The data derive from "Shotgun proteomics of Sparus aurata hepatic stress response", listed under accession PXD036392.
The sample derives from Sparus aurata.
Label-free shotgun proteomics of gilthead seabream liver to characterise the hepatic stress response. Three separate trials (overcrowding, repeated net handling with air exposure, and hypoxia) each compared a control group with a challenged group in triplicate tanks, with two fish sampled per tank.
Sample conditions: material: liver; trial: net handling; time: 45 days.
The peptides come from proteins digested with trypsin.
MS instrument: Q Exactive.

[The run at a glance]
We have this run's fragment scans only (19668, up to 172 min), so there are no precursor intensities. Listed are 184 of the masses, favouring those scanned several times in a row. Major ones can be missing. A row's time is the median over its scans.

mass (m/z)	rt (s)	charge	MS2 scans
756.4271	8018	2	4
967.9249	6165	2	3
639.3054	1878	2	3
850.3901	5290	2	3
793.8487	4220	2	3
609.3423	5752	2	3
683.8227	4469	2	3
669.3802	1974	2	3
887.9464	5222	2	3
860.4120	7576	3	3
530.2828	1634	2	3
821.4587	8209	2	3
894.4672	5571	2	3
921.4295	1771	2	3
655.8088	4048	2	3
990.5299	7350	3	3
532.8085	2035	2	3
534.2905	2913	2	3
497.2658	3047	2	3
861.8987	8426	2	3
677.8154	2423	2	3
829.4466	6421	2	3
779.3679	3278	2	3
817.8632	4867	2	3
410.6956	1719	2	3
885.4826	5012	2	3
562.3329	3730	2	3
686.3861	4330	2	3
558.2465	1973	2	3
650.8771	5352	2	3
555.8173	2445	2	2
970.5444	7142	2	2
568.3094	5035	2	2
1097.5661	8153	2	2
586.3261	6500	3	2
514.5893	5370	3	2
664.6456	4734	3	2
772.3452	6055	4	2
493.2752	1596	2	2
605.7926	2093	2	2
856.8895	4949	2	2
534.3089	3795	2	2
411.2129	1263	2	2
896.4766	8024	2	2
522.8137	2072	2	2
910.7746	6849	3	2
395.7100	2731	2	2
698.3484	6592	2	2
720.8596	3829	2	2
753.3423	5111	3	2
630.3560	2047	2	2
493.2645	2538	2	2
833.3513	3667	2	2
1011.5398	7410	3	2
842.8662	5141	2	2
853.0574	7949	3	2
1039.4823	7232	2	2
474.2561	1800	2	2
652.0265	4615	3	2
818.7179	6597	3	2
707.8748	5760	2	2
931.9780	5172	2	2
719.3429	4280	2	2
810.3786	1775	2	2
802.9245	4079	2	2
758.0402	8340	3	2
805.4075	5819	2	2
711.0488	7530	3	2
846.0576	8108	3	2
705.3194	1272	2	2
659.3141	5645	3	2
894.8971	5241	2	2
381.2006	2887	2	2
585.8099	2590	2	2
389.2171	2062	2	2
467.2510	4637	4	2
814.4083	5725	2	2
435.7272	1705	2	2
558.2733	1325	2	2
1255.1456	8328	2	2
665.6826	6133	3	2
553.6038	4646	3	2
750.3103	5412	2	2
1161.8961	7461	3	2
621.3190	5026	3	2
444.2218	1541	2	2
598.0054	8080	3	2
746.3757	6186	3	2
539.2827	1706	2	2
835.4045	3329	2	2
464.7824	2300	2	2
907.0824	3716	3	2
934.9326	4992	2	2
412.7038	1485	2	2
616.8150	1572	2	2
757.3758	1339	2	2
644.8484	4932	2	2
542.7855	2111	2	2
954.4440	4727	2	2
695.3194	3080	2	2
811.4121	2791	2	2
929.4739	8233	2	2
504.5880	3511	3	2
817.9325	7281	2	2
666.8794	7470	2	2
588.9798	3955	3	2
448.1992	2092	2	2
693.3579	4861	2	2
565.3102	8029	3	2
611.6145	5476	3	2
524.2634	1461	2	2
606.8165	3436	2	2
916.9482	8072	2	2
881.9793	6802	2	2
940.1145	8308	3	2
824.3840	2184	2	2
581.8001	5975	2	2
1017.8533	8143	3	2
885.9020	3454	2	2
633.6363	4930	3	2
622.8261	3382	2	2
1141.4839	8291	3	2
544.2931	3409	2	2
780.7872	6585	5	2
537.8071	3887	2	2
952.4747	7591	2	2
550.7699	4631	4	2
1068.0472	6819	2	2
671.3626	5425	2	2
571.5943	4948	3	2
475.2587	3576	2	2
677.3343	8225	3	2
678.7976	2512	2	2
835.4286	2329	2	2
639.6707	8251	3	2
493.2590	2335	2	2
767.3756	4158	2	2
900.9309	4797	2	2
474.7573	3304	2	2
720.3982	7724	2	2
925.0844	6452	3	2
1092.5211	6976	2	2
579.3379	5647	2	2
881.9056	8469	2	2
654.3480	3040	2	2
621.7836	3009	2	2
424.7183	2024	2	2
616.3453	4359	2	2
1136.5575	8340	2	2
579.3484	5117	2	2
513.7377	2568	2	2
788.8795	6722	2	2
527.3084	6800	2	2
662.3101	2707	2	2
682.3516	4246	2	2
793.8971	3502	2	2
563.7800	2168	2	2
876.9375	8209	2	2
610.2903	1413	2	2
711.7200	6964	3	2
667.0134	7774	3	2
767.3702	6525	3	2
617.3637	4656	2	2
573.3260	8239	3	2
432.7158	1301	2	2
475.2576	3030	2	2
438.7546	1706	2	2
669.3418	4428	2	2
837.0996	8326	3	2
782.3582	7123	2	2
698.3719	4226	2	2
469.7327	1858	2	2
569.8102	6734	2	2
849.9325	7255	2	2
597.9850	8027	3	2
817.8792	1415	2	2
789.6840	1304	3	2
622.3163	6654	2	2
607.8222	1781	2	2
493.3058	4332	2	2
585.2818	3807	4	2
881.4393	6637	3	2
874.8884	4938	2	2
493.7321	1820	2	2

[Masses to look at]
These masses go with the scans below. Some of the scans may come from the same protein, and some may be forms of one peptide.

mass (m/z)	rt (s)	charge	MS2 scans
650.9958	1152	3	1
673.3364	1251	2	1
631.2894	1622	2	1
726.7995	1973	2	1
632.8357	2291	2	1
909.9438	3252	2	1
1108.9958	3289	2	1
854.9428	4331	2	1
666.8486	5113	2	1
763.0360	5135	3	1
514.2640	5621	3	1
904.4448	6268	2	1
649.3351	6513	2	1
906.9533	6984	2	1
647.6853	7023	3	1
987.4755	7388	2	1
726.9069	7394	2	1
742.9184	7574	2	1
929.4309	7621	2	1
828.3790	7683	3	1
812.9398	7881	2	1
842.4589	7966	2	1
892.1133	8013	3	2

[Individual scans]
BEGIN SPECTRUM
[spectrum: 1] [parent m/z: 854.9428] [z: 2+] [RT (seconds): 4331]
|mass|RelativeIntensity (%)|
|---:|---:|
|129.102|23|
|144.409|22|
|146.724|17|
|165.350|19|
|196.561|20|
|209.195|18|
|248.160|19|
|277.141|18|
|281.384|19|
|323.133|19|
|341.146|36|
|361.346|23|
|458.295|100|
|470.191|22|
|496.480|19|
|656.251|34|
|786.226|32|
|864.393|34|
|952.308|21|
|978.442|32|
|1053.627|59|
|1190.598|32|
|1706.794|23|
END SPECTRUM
Candidate: DPQEGEPGVQTIPLTK
Match confidence: good, 90%
Source protein: Macrophage stimulating 1 (MST1, A0A671W9Y9)
Fragment assignments: y1-H2O (129.102), y2 (248.160), b3-H2O (323.133), b3 (341.146), y4 (458.295), b4 (470.191), b6 (656.251), y10 (1053.627)

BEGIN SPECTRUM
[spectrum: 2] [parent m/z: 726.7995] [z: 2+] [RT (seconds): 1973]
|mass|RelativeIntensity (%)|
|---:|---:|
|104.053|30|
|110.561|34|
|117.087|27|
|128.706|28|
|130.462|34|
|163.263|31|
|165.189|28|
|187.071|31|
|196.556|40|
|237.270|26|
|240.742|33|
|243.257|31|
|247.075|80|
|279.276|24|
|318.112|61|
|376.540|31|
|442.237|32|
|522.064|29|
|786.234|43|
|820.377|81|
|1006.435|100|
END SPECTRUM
Candidate: MDAEGESDLENSR
Match confidence: good, 90%
Source protein: Talin 1 (TLN1, A0A671YDV1)
Fragment assignments: immonium M (104.053), int(DA) (187.071), b2 (247.075), b3 (318.112), y7 (820.377), y9 (1006.435)

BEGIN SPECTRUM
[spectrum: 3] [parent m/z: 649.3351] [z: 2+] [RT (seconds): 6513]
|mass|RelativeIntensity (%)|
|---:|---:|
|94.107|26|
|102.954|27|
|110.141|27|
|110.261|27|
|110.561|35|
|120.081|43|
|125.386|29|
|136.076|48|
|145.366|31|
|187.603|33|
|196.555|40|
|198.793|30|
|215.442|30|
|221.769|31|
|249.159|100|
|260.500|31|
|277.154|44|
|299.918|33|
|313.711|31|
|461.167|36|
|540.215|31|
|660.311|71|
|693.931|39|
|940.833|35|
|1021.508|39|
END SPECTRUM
Candidate: no peptide assigned

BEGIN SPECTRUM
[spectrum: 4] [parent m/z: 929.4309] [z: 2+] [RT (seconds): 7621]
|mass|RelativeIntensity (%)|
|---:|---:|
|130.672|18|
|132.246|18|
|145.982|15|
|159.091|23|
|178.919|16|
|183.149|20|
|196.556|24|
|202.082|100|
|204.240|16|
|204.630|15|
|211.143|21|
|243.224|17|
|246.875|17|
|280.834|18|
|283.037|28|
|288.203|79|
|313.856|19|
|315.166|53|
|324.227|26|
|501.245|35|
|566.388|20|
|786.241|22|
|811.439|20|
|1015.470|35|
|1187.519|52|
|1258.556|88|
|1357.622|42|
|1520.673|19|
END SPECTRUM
Candidate: SNIWVAGDAAC(cam)FYDIR
Match confidence: good, 90%
Source protein: Apoptosis-inducing factor 1, mitochondrial (AIFM1, A0A671W916)
Fragment assignments: immonium W (159.091), b2 (202.082), y2 (288.203), b3 (315.166), b4 (501.245), y8 (1015.470), y10 (1187.519), y11 (1258.556), y12 (1357.622)

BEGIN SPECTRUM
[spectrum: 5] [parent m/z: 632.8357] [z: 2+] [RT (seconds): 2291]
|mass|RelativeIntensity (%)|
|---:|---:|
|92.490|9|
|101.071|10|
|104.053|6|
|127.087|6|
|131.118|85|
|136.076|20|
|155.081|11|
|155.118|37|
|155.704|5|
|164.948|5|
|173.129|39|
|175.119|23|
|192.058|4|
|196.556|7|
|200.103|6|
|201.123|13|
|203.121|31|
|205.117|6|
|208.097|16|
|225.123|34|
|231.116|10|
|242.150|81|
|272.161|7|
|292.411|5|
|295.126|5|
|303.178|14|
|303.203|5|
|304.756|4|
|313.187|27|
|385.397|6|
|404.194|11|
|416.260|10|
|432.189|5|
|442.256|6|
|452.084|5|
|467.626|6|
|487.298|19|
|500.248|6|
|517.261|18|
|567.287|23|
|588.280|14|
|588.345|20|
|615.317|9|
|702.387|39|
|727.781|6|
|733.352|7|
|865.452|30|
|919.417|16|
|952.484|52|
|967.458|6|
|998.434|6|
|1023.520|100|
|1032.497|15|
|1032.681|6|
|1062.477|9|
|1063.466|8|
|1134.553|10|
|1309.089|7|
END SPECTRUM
Candidate: LQASYNTAIQR
Match confidence: firm, 99%
Source protein: C-type lectin domain family 4 member M-like (LOC115566269, A0A671U7I0)
Fragment assignments: immonium Q (101.071), immonium Y (136.076), y1 (175.119), int(QA) (200.103), b2-NH3 (225.123), b2 (242.150), y2 (303.178), b3 (313.187), y3 (416.260), y4 (487.298), y10-H2O^2 (567.287), y5 (588.345), y6 (702.387), y7 (865.452), y8 (952.484), y9 (1023.520), y10-NH3 (1134.553)

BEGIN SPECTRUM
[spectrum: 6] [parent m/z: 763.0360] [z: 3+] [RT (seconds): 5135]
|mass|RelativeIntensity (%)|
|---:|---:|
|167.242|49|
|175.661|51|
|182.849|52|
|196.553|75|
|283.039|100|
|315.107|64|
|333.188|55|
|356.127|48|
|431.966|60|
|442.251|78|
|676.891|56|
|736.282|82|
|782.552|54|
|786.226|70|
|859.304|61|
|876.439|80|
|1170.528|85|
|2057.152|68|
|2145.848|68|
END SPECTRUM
Candidate: VDSRPWADQDLQDDTVISAR
Match confidence: tentative, 60%
Not ruled out: other [tentative, 40%]
Source protein: iodotyrosine deiodinase (IYD, A0A671WAA7), if the peptide is right
Fragment assignments: y3 (333.188), y8 (876.439), b10 (1170.528)

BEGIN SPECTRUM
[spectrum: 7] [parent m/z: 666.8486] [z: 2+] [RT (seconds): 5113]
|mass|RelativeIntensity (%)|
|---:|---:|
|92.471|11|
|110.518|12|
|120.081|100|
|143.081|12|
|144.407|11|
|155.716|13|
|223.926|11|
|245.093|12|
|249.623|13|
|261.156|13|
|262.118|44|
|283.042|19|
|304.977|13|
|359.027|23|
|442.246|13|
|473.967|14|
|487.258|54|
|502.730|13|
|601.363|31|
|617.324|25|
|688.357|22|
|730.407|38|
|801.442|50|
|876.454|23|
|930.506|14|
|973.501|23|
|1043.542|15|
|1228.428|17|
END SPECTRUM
Candidate: AAFNQAEALIER
Match confidence: good, 90%
Source protein: FinTRIM family, member 82 (ftr82, A0A671UBP6)
Fragment assignments: immonium F (120.081), b2 (143.081), y5 (601.363), y6 (730.407), y7 (801.442), y9 (1043.542)

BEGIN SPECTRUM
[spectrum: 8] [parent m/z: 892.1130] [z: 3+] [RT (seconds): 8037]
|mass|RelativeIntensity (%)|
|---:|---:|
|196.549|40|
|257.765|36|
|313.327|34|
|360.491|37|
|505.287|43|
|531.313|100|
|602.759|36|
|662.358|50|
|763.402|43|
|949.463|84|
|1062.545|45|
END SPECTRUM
Candidate: GLQVVEHAC(cam)SVTSLMLGETMPSVTK
Match confidence: tentative, 60%
Not ruled out: other [tentative, 40%]
Source protein: Methylmalonate-semialdehyde/malonate-semialdehyde dehydrogenase [acylating], mitochondrial (ALDH6A1, A0A671UE45), if the peptide is right
Fragment assignments: y5 (531.313), y6 (662.358), b7 (763.402), y9 (949.463), y10 (1062.545)

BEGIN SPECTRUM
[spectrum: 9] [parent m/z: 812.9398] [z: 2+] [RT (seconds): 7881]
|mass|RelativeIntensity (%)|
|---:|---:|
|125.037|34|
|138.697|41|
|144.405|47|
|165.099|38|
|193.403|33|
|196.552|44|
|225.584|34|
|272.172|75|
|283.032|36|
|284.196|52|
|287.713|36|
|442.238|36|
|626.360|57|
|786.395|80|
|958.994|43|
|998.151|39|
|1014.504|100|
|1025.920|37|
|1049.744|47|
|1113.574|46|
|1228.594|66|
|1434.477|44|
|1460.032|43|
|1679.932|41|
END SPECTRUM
Candidate: IGILDVDLC(cam)GPSIPR
Match confidence: firm, 99%
Source protein: Nucleotide binding protein 2 (MinD homolog, E. coli) (NUBP2, A0A671WJT0)
Fragment assignments: y2 (272.172), b3 (284.196), y6 (626.360), y7 (786.395), y9 (1014.504), y10 (1113.574), y11 (1228.594)

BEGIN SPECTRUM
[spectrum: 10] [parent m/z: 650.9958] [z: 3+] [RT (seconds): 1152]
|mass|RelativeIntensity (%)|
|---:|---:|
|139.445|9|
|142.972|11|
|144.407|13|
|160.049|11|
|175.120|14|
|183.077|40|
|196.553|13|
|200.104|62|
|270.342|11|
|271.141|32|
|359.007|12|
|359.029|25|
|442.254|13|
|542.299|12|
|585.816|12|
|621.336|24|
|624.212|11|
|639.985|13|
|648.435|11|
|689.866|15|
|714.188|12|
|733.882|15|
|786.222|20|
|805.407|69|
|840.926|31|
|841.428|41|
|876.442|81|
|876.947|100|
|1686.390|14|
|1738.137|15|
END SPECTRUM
Candidate: AQAAGSSHASPSRPSPSTVR
Match confidence: good, 90%
Source protein: Dystrobrevin (dtnba, A0A671VB28)
Fragment assignments: y1 (175.120), b2-NH3 (183.077), b2 (200.104), b3 (271.141), y10^2 (542.299), y11^2 (585.816), y12^2 (621.336), y13^2 (689.866), y16^2 (805.407), y17^2 (840.926), y17^2 iso1 (841.428), y18^2 (876.442), y18^2 iso1 (876.947)

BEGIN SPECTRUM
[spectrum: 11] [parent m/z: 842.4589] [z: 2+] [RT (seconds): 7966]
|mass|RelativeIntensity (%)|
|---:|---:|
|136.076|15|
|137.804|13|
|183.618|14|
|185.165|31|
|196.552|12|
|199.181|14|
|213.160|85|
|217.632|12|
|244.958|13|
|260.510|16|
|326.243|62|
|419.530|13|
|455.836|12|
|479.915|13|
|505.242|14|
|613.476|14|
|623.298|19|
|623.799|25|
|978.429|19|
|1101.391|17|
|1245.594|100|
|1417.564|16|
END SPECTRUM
Candidate: VLLLPGLNLEDC(cam)ATR
Match confidence: good, 90%
Source protein: Macrophage stimulating 1 (MST1, A0A671W9Y9)
Fragment assignments: a2 (185.165), b2 (213.160), b3 (326.243), y11^2 (623.298), y11^2 iso1 (623.799), y8 (978.429), y11 (1245.594)

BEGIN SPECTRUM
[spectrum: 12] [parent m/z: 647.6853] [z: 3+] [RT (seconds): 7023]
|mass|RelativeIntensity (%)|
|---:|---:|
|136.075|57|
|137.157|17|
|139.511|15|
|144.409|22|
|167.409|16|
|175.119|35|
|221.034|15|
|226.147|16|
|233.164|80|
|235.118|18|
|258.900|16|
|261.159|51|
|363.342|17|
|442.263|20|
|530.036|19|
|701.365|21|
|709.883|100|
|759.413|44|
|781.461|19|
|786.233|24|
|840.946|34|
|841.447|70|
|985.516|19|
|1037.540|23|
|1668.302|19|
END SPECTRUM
Candidate: LFYVPQRPYMTLGSLR
Match confidence: good, 90%
Source protein: ATP-binding cassette sub-family D member 3 (ABCD3, A0A671Y0Z1)
Fragment assignments: immonium Y (136.075), y1 (175.119), a2 (233.164), b2 (261.159), y12-NH3^2 (701.365), y12^2 (709.883), y13^2 (759.413), y14^2 (840.946), y9 (1037.540)

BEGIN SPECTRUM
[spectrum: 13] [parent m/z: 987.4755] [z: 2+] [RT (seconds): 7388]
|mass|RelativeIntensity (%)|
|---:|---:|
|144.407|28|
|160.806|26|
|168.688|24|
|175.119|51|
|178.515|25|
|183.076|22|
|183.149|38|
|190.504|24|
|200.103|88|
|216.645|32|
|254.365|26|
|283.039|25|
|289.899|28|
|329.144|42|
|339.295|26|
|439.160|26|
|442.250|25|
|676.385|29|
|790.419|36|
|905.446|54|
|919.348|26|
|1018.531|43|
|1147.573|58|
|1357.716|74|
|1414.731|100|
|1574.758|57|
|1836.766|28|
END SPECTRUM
Candidate: AQEAC(cam)GPLEIDNALSMVR
Match confidence: firm, 99%
Source protein: Talin 1 (TLN1, A0A671YDV1)
Fragment assignments: y1 (175.119), b2-NH3 (183.076), b2 (200.103), b3 (329.144), y6 (676.385), y7 (790.419), y8 (905.446), y9 (1018.531), y10 (1147.573), y12 (1357.716), y13 (1414.731), y14 (1574.758)

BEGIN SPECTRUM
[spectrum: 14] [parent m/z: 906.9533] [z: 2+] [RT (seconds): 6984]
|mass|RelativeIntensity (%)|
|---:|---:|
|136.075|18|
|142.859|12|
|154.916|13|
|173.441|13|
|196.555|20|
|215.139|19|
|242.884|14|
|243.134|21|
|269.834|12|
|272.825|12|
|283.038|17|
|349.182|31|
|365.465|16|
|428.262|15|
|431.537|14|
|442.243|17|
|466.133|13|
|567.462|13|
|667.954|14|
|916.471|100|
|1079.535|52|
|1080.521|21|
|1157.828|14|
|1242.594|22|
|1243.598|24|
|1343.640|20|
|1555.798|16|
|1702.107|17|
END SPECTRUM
Candidate: ELLNTYYPIEIDSSR
Match confidence: good, 90%
Source protein: 5'-nucleotidase (NT5C3B, A0A671XPD1)
Fragment assignments: immonium Y (136.075), a2 (215.139), b2 (243.134), y3 (349.182), y8 (916.471), y9 (1079.535), y10 (1242.594), y10 iso1 (1243.598), y11 (1343.640)

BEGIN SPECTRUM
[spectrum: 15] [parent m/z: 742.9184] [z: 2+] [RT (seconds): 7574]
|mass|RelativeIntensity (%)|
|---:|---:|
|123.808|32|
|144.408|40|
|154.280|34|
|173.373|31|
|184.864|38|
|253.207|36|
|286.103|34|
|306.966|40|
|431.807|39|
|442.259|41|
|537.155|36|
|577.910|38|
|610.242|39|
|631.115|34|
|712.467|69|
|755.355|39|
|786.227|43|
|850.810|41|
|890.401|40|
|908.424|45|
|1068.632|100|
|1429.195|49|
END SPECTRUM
Candidate: SESLGDALPLIITR
Match confidence: tentative, 60%
Not ruled out: other [tentative, 40%]
Source protein: Heterochromatin protein 1-binding protein 3 (HP1BP3, A0A671YHR3), if the peptide is right
Fragment assignments: b3-H2O (286.103), y6 (712.467), b8-H2O (755.355), y10 (1068.632)

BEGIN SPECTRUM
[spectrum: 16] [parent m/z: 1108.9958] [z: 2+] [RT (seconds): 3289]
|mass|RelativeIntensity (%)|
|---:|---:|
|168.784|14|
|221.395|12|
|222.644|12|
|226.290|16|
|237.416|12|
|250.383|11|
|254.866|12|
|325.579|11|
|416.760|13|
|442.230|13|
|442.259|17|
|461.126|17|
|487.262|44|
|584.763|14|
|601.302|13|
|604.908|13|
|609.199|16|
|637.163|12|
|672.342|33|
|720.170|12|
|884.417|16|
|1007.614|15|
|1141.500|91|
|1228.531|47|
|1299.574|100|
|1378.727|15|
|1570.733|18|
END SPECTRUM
Candidate: VLNC(cam)C(cam)GTIASPC(cam)PDANPNTR
Match confidence: good, 90%
Source protein: Tetraspanin (LOC115585388, A0A671U505)
Fragment assignments: y4 (487.262), y5 (601.302), y6 (672.342), y8 (884.417), y10 (1141.500), y11 (1228.531), y12 (1299.574), y15 (1570.733)

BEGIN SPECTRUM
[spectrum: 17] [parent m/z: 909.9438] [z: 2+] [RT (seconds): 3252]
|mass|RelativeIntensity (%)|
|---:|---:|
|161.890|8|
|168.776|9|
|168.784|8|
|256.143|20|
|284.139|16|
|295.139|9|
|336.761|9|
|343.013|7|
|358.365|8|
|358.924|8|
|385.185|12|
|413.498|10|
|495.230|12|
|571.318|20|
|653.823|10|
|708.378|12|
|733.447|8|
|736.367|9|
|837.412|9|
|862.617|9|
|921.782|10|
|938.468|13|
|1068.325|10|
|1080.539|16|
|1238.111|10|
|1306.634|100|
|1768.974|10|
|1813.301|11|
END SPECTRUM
Candidate: AGPWTPEAATEHPEAVR
Match confidence: good, 90%
Source protein: Betaine homocysteine methyltransferase 6 (BHMT6, A0A0A6YZ07)
Fragment assignments: int(PW-CO) (256.143), int(PW) (284.139), int(PWT) (385.185), b5-H2O (495.230), y5 (571.318), y12^2 (653.823), y6 (708.378), y7 (837.412), y8 (938.468), y10 (1080.539), y12 (1306.634)

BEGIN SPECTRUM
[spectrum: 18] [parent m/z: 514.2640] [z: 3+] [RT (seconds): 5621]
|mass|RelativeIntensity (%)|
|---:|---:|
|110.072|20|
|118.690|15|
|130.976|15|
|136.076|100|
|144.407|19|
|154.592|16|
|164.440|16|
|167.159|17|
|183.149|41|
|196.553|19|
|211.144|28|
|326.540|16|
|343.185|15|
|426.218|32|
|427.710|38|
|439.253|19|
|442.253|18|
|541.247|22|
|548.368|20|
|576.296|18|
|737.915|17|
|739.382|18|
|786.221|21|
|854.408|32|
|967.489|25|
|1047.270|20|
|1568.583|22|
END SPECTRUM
Candidate: EAYPLLDVVDHNR
Match confidence: good, 90%
Source protein: Haloacid dehalogenase-like hydrolase domain-containing 5 (HDHD5, A0A671U0D4)
Fragment assignments: immonium H (110.072), immonium Y (136.076), int(PL-CO) (183.149), int(PL) (211.144), y3 (426.218), y7^2 (427.710), int(PLLD) (439.253), y4 (541.247), y6 (739.382), y7 (854.408), y8 (967.489)

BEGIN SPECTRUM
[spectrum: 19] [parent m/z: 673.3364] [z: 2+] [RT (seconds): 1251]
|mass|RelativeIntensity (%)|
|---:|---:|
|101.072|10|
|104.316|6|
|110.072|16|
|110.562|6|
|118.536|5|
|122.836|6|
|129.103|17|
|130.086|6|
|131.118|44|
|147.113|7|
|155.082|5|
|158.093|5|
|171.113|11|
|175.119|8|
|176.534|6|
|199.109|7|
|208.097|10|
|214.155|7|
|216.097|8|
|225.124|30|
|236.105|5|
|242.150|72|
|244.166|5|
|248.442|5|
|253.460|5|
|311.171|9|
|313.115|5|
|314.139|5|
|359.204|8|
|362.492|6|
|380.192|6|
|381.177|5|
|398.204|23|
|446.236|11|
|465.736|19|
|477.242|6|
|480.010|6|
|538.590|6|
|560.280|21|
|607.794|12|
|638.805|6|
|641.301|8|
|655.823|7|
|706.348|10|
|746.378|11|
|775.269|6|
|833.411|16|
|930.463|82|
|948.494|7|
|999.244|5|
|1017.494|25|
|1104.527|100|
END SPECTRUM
Candidate: LQSSPSSVNSPSR
Match confidence: firm, 99%
Source protein: Dystrobrevin (dtnba, A0A671VB28)
Fragment assignments: immonium Q (101.072), y1-NH3 (158.093), y1 (175.119), a2 (214.155), int(QS) (216.097), b2-NH3 (225.124), b2 (242.150), b3-H2O (311.171), y3 (359.204), b4-H2O (398.204), y4 (446.236), y9^2 (465.736), y5 (560.280), y12-H2O^2 (607.794), y7 (746.378), y8 (833.411), y9 (930.463), y10 (1017.494), y11 (1104.527)

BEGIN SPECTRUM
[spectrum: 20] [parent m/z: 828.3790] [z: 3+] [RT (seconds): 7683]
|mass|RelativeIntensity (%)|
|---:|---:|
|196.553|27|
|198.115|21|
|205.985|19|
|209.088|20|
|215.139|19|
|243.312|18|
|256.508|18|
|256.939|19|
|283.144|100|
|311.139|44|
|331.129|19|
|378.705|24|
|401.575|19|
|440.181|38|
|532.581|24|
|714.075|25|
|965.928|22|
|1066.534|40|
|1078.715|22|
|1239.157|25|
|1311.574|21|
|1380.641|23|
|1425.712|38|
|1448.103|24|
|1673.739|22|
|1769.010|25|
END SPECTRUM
Candidate: YFEITDEC(cam)PYVHYLNTFGSK
Match confidence: good, 90%
Source protein: Coronin (CORO1C, A0A671X2Y6)
Fragment assignments: a2 (283.144), b2 (311.139), b3 (440.181), y16^2 (965.928), y9 (1066.534), y12 (1425.712)

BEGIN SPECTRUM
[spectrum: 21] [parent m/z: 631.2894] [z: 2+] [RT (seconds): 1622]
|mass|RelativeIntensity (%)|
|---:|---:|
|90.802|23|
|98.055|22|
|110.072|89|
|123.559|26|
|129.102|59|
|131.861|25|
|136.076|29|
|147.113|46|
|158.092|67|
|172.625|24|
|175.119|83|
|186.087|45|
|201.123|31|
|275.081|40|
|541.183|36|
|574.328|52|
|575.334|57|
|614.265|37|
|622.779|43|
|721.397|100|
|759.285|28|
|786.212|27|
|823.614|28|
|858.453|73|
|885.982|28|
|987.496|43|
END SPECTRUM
Candidate: NC(cam)EHFATNLR
Match confidence: firm, 99%
Source protein: Phospholipase A and acyltransferase 4-like (LOC115569081, A0A671WSW4)
Fragment assignments: immonium H (110.072), y1-NH3 (158.092), y1 (175.119), b2 (275.081), b4 (541.183), y5 (574.328), prec-NH3^2 (622.779), y6 (721.397), b6 (759.285), y7 (858.453), y8 (987.496)

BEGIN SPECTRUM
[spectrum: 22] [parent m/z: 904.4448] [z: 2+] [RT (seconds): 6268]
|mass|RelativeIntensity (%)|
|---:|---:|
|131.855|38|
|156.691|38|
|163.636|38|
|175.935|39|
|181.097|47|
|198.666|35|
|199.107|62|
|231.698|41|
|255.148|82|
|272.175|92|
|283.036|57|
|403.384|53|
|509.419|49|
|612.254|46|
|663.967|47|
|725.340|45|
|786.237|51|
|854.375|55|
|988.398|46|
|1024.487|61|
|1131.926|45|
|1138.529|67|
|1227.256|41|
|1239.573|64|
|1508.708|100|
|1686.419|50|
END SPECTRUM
Candidate: WIPTATNGLELNYC(cam)R
Match confidence: firm, 99%
Source protein: Macrophage stimulating 1 (MST1, A0A671W9Y9)
Fragment assignments: a2 (272.175), y4 (612.254), y5 (725.340), y6 (854.375), y8 (1024.487), y9 (1138.529), y10 (1239.573), y13 (1508.708)

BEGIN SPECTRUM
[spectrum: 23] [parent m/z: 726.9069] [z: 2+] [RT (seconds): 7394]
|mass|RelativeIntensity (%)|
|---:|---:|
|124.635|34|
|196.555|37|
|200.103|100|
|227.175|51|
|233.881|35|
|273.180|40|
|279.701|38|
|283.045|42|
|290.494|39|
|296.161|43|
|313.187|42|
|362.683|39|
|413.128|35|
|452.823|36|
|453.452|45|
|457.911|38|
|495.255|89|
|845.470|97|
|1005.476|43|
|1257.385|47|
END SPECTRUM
Candidate: (pyro)-QLAQAISEQQLIK
Match confidence: good, 90%
Source protein: C-type lectin domain family 4 member M-like (LOC115566269, A0A671U7I0)
Fragment assignments: b3 (296.161), int(LAQ) (313.187), b5 (495.255), y7 (845.470)

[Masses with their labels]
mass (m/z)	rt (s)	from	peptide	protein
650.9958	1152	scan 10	AQAAGSSHASPSRPSPSTVR	dtnba
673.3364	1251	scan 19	LQSSPSSVNSPSR	dtnba
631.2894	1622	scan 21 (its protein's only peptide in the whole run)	NC(cam)EHFATNLR	Phospholipase A and acyltransferase 4-like (A0A671WSW4) (rests on one peptide)
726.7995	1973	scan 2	MDAEGESDLENSR	TLN1
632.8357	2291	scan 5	LQASYNTAIQR	C-type lectin domain family 4 member M-like (A0A671U7I0)
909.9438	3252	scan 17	AGPWTPEAATEHPEAVR	BHMT6
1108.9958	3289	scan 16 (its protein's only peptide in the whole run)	VLNC(cam)C(cam)GTIASPC(cam)PDANPNTR	Tetraspanin (A0A671U505) (rests on one peptide)
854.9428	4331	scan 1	DPQEGEPGVQTIPLTK	MST1
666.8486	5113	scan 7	AAFNQAEALIER	ftr82
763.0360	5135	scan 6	VDSRPWADQDLQDDTVISAR (uncertain)	IYD, if the peptide is right
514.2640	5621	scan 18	EAYPLLDVVDHNR	HDHD5
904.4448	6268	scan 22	WIPTATNGLELNYC(cam)R	MST1
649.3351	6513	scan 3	unknown	-
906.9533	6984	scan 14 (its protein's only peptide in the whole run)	ELLNTYYPIEIDSSR	NT5C3B (rests on one peptide)
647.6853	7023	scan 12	LFYVPQRPYMTLGSLR	ABCD3
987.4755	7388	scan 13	AQEAC(cam)GPLEIDNALSMVR	TLN1
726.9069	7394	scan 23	(pyro)-QLAQAISEQQLIK	C-type lectin domain family 4 member M-like (A0A671U7I0)
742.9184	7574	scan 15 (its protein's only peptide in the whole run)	SESLGDALPLIITR (uncertain)	HP1BP3, if the peptide is right (rests on one peptide)
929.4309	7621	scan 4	SNIWVAGDAAC(cam)FYDIR	AIFM1
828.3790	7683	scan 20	YFEITDEC(cam)PYVHYLNTFGSK	CORO1C
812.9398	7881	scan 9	IGILDVDLC(cam)GPSIPR	NUBP2
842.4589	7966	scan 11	VLLLPGLNLEDC(cam)ATR	MST1
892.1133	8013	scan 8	GLQVVEHAC(cam)SVTSLMLGETMPSVTK (uncertain)	ALDH6A1, if the peptide is right

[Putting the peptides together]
- Scans 1, 11 and 22: 3 peptides of Macrophage stimulating 1 (MST1, A0A671W9Y9). These scans cover residues 43-57, 143-157 and 542-557 of its 709 residues.
- Scans 2 and 13: 2 peptides of Talin 1 (TLN1, A0A671YDV1). These scans cover residues 845-857 and 1043-1060 of its 2544 residues.
- Scans 5 and 23: 2 peptides of C-type lectin domain family 4 member M-like (LOC115566269, A0A671U7I0). These scans cover residues 99-109 and 116-128 of its 312 residues.
- Scans 10 and 19: 2 peptides of Dystrobrevin (dtnba, A0A671VB28). These scans cover residues 369-381 and 482-501 of its 574 residues.